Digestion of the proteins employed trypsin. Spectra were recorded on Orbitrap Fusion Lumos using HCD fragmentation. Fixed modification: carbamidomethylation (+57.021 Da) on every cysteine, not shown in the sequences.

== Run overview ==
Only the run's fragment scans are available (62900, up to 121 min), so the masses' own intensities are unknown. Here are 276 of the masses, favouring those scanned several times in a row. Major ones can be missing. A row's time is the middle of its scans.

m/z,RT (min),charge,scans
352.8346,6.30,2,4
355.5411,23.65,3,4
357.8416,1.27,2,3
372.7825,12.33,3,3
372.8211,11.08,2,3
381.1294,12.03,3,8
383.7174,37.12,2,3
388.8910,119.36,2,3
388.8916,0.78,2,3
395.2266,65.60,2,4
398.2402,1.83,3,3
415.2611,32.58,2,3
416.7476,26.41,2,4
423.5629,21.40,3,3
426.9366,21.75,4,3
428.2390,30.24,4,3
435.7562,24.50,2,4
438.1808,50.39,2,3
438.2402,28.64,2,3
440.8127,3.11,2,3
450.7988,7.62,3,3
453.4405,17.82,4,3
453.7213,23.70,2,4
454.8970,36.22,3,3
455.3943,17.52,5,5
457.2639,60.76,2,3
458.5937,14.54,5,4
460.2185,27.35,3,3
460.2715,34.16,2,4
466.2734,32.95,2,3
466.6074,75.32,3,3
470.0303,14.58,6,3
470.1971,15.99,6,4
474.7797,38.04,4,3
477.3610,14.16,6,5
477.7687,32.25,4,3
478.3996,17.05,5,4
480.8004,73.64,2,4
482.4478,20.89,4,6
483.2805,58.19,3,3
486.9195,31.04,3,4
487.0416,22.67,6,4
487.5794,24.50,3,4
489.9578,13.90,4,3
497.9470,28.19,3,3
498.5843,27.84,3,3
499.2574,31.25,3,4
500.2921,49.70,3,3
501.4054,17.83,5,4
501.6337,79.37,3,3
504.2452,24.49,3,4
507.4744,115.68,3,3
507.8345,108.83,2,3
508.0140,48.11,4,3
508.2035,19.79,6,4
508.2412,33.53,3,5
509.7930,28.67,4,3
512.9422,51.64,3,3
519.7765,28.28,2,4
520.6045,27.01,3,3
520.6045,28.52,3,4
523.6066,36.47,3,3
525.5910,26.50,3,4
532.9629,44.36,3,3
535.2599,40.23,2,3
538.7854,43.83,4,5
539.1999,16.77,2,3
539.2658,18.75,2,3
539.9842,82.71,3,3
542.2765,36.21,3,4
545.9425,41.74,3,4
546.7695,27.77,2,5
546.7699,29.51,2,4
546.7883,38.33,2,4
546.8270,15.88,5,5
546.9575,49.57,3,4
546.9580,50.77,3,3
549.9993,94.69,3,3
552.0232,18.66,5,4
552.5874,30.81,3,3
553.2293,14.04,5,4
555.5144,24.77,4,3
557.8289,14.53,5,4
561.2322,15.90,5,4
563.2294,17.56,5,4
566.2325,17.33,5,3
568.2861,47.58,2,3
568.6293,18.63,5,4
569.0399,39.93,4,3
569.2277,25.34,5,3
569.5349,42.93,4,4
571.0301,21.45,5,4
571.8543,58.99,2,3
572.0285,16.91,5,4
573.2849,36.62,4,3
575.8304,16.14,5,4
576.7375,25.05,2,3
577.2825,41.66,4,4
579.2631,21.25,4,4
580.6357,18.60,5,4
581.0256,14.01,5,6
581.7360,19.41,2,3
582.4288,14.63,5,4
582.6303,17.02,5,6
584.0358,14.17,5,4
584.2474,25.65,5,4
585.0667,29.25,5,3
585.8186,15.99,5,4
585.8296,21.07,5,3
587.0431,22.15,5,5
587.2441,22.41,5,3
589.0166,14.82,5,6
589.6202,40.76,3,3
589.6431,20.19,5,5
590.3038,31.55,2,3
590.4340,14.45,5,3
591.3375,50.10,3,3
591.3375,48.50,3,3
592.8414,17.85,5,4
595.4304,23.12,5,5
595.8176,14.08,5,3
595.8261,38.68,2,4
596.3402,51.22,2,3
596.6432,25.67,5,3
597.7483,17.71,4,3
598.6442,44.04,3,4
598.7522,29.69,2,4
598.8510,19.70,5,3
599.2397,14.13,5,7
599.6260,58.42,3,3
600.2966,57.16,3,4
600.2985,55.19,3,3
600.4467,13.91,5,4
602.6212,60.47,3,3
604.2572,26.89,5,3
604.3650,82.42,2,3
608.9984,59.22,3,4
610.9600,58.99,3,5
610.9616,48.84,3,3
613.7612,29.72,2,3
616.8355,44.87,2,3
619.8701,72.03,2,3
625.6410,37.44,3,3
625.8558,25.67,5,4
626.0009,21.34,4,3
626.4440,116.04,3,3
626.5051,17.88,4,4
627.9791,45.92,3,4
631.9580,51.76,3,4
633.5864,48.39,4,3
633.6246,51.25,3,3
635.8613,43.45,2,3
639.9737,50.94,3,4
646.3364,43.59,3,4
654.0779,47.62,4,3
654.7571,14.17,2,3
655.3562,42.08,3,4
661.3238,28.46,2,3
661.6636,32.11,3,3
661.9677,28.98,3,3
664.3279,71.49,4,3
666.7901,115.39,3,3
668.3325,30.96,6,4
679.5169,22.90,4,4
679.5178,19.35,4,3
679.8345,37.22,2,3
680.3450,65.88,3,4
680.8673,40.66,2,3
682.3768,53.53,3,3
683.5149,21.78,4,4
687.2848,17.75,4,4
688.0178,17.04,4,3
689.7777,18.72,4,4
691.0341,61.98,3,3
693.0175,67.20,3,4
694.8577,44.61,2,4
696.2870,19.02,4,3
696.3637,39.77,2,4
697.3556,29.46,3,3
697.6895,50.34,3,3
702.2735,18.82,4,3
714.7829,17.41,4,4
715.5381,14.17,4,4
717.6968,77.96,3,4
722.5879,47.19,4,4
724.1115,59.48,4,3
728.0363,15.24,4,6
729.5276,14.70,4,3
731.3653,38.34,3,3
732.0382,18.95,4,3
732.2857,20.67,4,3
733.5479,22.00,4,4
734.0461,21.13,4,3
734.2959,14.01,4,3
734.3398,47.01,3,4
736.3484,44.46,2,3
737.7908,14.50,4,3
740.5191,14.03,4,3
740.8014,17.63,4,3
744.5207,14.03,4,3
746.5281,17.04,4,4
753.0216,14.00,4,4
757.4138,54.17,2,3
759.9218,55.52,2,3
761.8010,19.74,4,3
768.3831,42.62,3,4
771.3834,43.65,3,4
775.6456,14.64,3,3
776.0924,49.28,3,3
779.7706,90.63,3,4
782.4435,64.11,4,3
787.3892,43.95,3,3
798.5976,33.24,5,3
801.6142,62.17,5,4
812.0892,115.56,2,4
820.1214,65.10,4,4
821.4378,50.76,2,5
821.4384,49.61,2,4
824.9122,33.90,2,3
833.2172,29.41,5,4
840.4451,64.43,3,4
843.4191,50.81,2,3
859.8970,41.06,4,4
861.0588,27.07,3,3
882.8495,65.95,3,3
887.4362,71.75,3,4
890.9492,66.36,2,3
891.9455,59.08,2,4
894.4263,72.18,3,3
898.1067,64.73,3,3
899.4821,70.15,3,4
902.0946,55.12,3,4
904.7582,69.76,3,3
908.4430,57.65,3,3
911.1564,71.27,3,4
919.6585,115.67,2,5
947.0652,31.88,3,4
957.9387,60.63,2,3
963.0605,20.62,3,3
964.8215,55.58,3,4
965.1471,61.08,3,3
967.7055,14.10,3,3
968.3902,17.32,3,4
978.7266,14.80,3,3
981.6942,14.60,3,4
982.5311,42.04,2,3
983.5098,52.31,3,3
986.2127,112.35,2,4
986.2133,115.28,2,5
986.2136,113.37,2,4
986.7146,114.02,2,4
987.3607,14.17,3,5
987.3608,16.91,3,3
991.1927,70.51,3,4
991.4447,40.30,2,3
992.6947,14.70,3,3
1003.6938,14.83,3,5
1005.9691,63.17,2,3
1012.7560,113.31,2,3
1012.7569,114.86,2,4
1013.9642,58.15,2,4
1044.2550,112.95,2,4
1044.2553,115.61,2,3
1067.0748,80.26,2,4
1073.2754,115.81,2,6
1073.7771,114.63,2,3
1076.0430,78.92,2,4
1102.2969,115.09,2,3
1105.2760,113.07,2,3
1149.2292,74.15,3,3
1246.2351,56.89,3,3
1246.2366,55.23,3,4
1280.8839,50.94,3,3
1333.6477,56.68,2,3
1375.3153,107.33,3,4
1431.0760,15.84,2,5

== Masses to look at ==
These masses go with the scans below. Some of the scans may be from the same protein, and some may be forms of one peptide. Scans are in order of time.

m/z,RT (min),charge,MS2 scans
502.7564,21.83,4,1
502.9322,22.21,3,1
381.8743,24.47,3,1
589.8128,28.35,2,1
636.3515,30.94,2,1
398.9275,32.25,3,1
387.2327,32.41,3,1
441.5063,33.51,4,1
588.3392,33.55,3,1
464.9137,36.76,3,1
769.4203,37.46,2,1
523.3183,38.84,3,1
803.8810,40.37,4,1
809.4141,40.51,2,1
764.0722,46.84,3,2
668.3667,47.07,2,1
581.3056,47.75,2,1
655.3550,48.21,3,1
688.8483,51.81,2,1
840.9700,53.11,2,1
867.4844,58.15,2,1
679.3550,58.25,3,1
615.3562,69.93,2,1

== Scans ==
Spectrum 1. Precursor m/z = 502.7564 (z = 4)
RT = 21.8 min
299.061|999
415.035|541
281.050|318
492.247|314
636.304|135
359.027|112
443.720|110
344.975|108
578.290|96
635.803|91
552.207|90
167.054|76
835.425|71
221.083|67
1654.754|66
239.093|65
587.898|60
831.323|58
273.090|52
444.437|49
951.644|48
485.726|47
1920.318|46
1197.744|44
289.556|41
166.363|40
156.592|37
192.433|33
Putative IDs: {"ELREPLDATPPAEREER": "very likely, 90%"}
Peak identities: 443.720 y7++ | 492.247 y8++ | 578.290 y10++ | 635.803 y11++ | 636.304 y11++ M+1 | 835.425 b7-H2O

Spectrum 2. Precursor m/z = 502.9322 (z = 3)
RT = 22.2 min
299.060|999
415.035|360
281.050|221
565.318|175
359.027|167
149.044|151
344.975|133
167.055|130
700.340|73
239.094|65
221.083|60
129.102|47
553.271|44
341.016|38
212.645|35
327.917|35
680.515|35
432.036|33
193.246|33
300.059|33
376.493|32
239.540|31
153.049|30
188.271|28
Putative IDs: {"HVGGTTFLEPVGHR": "toss-up, 60%"}
Peak identities: 553.271 b6 | 565.318 y5 | 700.340 b7

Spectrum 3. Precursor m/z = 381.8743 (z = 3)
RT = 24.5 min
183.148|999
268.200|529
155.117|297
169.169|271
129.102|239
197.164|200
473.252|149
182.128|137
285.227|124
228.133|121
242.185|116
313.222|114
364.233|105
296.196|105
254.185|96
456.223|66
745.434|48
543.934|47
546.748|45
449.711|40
Putative IDs: unknown

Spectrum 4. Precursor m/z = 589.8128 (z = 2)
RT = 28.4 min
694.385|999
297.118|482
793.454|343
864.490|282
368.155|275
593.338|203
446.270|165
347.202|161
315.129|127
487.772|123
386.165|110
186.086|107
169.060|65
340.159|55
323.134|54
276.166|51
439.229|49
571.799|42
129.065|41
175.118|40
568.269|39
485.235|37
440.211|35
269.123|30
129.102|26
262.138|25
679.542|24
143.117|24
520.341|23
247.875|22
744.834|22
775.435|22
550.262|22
Putative IDs: {"EGQAVTFVATR": "near certain, 99%"}
Peak identities: 169.060 b2-H2O | 175.118 y1 | 186.086 int GQ | 276.166 y2 | 297.118 b3-H2O | 315.129 b3 | 347.202 y3 | 368.155 b4-H2O | 386.165 b4 | 446.270 y4 | 485.235 b5 | 487.772 y9-H2O++ | 568.269 b6-H2O | 593.338 y5 | 694.385 y6 | 793.454 y7 | 864.490 y8

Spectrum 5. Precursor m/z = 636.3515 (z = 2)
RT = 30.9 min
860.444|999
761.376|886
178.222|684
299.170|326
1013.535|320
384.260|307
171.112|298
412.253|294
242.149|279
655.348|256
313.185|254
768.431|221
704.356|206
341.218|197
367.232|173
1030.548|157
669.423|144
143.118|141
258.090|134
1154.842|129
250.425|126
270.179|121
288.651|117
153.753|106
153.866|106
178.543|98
Putative IDs: {"GLAGGVLEATLDR": "very likely, 90%"}
Peak identities: 143.118 a2 | 171.112 b2 | 242.149 b3 | 270.179 int GVL | 299.170 b4 | 704.356 y6 | 768.431 b9 | 1030.548 y10

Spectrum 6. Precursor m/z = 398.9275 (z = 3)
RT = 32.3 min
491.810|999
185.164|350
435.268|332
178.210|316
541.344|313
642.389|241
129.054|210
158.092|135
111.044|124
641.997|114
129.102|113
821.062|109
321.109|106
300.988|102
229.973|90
Putative IDs: {"IVLARPLLSGR": "very likely, 90%"}
Peak identities: 158.092 y1-NH3 | 185.164 a2 | 435.268 y8++ | 491.810 y9++ | 541.344 y10++ | 642.389 y6

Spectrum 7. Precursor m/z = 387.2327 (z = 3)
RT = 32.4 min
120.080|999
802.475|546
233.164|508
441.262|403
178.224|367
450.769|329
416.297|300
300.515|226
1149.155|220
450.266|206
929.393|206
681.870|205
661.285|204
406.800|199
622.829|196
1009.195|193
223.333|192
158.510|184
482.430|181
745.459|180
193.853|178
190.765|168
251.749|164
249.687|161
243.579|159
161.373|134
Putative IDs: {"FIPGTLDKLR": "very likely, 90%"}
Peak identities: 120.080 immonium F | 233.164 a2 | 300.515 y8+++ | 416.297 y3 | 441.262 y8-H2O++ | 450.266 y8++ | 745.459 y6 | 802.475 y7

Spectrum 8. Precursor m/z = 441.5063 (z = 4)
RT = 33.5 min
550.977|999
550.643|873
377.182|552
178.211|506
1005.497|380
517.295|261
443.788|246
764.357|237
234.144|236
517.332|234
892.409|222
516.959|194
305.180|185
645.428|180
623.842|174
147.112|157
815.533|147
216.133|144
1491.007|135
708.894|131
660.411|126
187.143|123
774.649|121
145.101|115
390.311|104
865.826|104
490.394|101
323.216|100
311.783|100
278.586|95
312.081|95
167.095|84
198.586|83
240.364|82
Putative IDs: {"ITTRFEEAGLKIVASK": "near certain, 99%"}
Peak identities: 147.112 y1 | 187.143 a2 | 216.133 y2-H2O | 234.144 y2 | 305.180 y3 | 323.216 y6++ | 443.788 y9++ | 516.959 y14+++ | 517.295 y14+++ M+1 | 517.332 y5 | 550.643 y15+++ | 550.977 y15+++ M+1 | 623.842 b11++ | 645.428 y6 | 815.533 y8 | 1005.497 b9

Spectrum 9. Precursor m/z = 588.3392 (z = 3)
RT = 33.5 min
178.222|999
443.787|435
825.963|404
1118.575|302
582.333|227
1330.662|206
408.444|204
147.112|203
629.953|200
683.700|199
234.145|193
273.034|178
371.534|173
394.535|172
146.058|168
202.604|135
The same neutral mass as scan 8, in a different charge state and at about the same time. The peaks in common include scan 8's y1, y2 and y9++.
Putative IDs: {"ITTRFEEAGLKIVASK": "very likely, 90%"}
Peak identities: 147.112 y1 | 234.145 y2 | 443.787 y9++ | 582.333 precursor-H2O+++ | 1118.575 b10

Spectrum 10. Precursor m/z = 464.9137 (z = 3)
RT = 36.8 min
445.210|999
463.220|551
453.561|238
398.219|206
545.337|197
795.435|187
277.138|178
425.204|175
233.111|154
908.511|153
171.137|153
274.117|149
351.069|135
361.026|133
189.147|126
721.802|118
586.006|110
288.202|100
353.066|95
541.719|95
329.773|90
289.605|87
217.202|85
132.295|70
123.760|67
Putative IDs: {"NPSWLSYEKLR": "very likely, 90%"}
Peak identities: 288.202 y2 | 398.219 y6++ | 545.337 y4 | 795.435 y6 | 908.511 y7

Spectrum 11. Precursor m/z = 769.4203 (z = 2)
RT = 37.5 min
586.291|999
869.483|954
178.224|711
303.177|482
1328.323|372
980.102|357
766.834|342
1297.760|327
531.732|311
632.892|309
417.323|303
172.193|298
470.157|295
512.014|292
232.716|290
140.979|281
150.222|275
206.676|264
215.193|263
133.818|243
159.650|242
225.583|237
Putative IDs: {"VLDAAQAVAIPADQR": "toss-up, 60%"}
Peak identities: 303.177 y2 | 586.291 y5 | 869.483 y8

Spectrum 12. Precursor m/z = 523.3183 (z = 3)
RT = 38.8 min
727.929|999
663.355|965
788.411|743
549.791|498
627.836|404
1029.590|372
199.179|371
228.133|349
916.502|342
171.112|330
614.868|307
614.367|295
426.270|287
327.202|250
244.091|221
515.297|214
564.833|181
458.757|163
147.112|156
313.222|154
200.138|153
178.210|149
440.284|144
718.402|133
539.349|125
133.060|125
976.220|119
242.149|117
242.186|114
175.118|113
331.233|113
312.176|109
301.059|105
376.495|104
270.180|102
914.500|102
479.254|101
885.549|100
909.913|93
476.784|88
Putative IDs: {"IGAVVVLKGGDVELAK": "near certain, 99%"}
Peak identities: 147.112 y1 | 171.112 b2 | 200.138 y2-H2O | 228.133 int GAV | 242.149 b3 | 242.186 int LK | 270.180 int AVV | 313.222 y3-H2O | 327.202 int GAVV | 331.233 y3 | 440.284 b5 | 458.757 y9++ | 515.297 y10++ | 539.349 b6 | 564.833 y11++ | 614.367 y12++ | 614.868 y12++ M+1 | 727.929 y15++ | 788.411 y8 | 916.502 y9 | 1029.590 y10

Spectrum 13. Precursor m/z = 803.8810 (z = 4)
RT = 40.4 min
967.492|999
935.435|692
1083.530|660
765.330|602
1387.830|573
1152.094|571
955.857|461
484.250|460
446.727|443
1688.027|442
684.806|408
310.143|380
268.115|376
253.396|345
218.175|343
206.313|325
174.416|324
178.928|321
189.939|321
Putative IDs: {"TRCAFEVAAYDQGANVTYIDPNSSQIGHK": "toss-up, 60%"}
Peak identities: 484.250 y9++ | 765.330 b6 | 935.435 b8 | 967.492 y9

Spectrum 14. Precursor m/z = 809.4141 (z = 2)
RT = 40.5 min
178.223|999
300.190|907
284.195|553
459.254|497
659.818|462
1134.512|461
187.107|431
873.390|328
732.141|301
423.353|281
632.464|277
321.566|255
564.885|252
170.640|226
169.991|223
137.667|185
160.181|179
Putative IDs: {"SVLLANFNADNPQSK": "very likely, 90%"}
Peak identities: 187.107 b2 | 300.190 b3 | 459.254 y4 | 659.818 y12++ | 1134.512 y10

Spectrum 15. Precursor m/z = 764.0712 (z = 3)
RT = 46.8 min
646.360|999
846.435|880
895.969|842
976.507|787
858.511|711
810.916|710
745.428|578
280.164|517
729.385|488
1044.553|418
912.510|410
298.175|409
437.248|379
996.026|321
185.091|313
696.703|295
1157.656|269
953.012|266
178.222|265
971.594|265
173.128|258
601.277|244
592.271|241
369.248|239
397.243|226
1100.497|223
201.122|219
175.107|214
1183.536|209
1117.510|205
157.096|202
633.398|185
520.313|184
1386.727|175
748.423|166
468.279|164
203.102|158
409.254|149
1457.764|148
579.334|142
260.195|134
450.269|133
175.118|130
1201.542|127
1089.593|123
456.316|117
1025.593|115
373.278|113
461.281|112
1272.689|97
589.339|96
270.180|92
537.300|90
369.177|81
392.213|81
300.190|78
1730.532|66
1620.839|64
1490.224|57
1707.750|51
Putative IDs: {"TTPSIVAYANDGEILVGQSAKR": "near certain, 99%"}
Peak identities: 157.096 int VG | 173.128 int SI-CO | 175.107 a2 | 175.118 y1 | 185.091 b2-H2O | 201.122 int SI | 203.102 b2 | 270.180 int LVG | 280.164 int PSI-H2O | 298.175 int PSI | 300.190 int SIV | 369.177 b4-H2O | 397.243 int PSIV | 461.281 y4 | 468.279 int PSIVA | 579.334 y11++ | 589.339 y5 | 646.360 y6 | 696.703 y20+++ | 729.385 y14++ | 745.428 y7 | 810.916 y15++ | 846.435 y16++ | 858.511 y8 | 895.969 y17++ | 971.594 y9 | 996.026 y19++ | 1044.553 y20++ | 1157.656 y11 | 1272.689 y12 | 1386.727 y13 | 1457.764 y14 | 1620.839 y15

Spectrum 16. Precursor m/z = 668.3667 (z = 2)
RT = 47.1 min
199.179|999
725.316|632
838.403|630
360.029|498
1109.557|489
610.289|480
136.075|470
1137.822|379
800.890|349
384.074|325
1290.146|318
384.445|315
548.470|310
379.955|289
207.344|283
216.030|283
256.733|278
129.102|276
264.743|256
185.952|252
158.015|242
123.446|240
Putative IDs: {"LISALLDGGYSAR": "very likely, 90%"}
Peak identities: 136.075 immonium Y | 199.179 a2 | 610.289 y6 | 725.316 y7 | 838.403 y8 | 1109.557 y11

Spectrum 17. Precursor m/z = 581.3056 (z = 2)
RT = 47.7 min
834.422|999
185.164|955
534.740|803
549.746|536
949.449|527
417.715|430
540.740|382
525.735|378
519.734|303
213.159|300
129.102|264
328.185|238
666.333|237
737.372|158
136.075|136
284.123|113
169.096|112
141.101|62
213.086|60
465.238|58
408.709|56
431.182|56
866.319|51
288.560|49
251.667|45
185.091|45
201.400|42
Putative IDs: {"VIDPAFTWGR": "very likely, 90%"}
Peak identities: 141.101 int PA-CO | 169.096 int PA | 185.091 int DP-CO | 185.164 a2 | 213.086 int DP | 213.159 b2 | 284.123 int DPA | 328.185 b3 | 408.709 y7-H2O++ | 417.715 y7++ | 666.333 y5 | 737.372 y6 | 834.422 y7 | 949.449 y8

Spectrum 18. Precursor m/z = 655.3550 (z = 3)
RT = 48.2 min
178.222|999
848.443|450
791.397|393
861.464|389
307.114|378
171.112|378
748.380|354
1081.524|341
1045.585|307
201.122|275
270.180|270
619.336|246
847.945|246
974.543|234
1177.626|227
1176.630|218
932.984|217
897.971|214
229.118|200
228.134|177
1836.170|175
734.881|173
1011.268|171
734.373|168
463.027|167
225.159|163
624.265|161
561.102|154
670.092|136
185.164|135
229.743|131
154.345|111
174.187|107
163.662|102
Putative IDs: {"VAVLNYQMALLESDAAKK": "near certain, 99%"}
Peak identities: 171.112 b2 | 270.180 b3 | 619.336 y6 | 734.373 y13++ | 734.881 y13++ M+1 | 748.380 y7 | 791.397 y14++ | 847.945 y15++ | 848.443 y15++ M+1 | 861.464 y8 | 932.984 y17++ | 974.543 y9 | 1045.585 y10 | 1176.630 y11 | 1177.626 y11 M+1

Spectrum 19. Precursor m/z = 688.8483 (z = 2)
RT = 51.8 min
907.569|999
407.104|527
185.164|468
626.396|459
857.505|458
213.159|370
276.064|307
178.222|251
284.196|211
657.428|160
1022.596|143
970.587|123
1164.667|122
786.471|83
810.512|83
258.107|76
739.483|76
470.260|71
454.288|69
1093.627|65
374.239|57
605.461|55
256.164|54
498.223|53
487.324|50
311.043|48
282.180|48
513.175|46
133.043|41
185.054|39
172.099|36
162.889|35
Putative IDs: {"CDMIAEGIIGAVK": "near certain, 99%"}
Peak identities: 133.043 a1 | 258.107 int AEG | 276.064 b2 | 374.239 y4 | 407.104 b3 | 487.324 y5 | 657.428 y7 | 786.471 y8 | 857.505 y9 | 970.587 y10
Apparently also in the isolation window: VIAADPAIPQLLR (2+, m/z 688.92): 213.159 b2 | 284.196 b3 | 470.260 b5 | 626.396 y5 | 739.483 y6 | 810.512 y7 | 907.569 y8 | 1022.596 y9 | 1093.627 y10 | 1164.667 y11

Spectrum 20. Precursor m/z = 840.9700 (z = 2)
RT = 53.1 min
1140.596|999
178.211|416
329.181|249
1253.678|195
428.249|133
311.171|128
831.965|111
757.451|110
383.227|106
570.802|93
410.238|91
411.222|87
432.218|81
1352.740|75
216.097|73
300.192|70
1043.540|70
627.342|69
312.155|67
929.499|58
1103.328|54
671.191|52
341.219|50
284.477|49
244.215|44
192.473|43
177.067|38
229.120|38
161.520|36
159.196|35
Putative IDs: {"QSLVLPNGDILVAEGR": "near certain, 99%"}
Peak identities: 216.097 b2 | 300.192 int SLV | 311.171 b3-H2O | 312.155 b3-NH3 | 329.181 b3 | 410.238 b4-H2O | 411.222 b4-NH3 | 428.249 b4 | 432.218 y4 | 570.802 y11++ | 627.342 y12++ | 757.451 y7 | 831.965 precursor-H2O++ | 929.499 y9 | 1043.540 y10 | 1140.596 y11 | 1253.678 y12 | 1352.740 y13

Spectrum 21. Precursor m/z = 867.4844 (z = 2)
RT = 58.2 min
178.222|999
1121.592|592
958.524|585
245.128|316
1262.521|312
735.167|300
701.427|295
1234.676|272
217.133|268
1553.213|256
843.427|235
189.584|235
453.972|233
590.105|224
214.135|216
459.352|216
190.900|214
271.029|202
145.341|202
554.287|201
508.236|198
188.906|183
Putative IDs: {"AAPFLIYQESNVIIR": "very likely, 90%"}
Peak identities: 701.427 y6 | 958.524 y8 | 1121.592 y9 | 1234.676 y10

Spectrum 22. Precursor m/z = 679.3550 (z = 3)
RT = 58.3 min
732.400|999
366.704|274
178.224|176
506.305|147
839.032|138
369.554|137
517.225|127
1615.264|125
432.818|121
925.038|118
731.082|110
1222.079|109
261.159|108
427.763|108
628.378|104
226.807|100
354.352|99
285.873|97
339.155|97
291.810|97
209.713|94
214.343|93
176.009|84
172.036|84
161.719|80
Putative IDs: {"LFSVNQTTAENVPELFAR": "toss-up, 60%"}
Peak identities: 261.159 b2 | 366.704 y6++ | 506.305 y4 | 732.400 y6

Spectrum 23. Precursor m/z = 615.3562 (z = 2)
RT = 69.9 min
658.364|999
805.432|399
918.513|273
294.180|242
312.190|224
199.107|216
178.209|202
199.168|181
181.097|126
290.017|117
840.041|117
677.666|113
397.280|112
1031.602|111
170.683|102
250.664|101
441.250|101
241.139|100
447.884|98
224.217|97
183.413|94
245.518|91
Putative IDs: {"TPLTVAVAKDSK": "toss-up, 60%"}
Peak identities: 181.097 b2-H2O | 199.107 b2 | 294.180 b3-H2O | 312.190 b3 | 918.513 y9 | 1031.602 y10

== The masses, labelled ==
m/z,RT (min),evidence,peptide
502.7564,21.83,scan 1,ELREPLDATPPAEREER
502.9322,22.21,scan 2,HVGGTTFLEPVGHR (uncertain)
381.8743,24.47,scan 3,unknown
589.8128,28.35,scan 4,EGQAVTFVATR
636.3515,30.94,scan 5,GLAGGVLEATLDR
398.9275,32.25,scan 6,IVLARPLLSGR
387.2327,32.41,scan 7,FIPGTLDKLR
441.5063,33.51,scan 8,ITTRFEEAGLKIVASK
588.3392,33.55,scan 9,ITTRFEEAGLKIVASK
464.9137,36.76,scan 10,NPSWLSYEKLR
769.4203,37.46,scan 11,VLDAAQAVAIPADQR (uncertain)
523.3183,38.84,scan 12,IGAVVVLKGGDVELAK
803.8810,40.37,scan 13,TRCAFEVAAYDQGANVTYIDPNSSQIGHK (uncertain)
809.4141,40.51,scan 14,SVLLANFNADNPQSK
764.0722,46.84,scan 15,TTPSIVAYANDGEILVGQSAKR
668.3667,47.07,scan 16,LISALLDGGYSAR
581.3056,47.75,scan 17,VIDPAFTWGR
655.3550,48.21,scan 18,VAVLNYQMALLESDAAKK
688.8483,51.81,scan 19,CDMIAEGIIGAVK
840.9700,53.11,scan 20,QSLVLPNGDILVAEGR
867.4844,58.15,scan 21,AAPFLIYQESNVIIR
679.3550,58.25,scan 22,LFSVNQTTAENVPELFAR (uncertain)
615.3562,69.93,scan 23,TPLTVAVAKDSK (uncertain)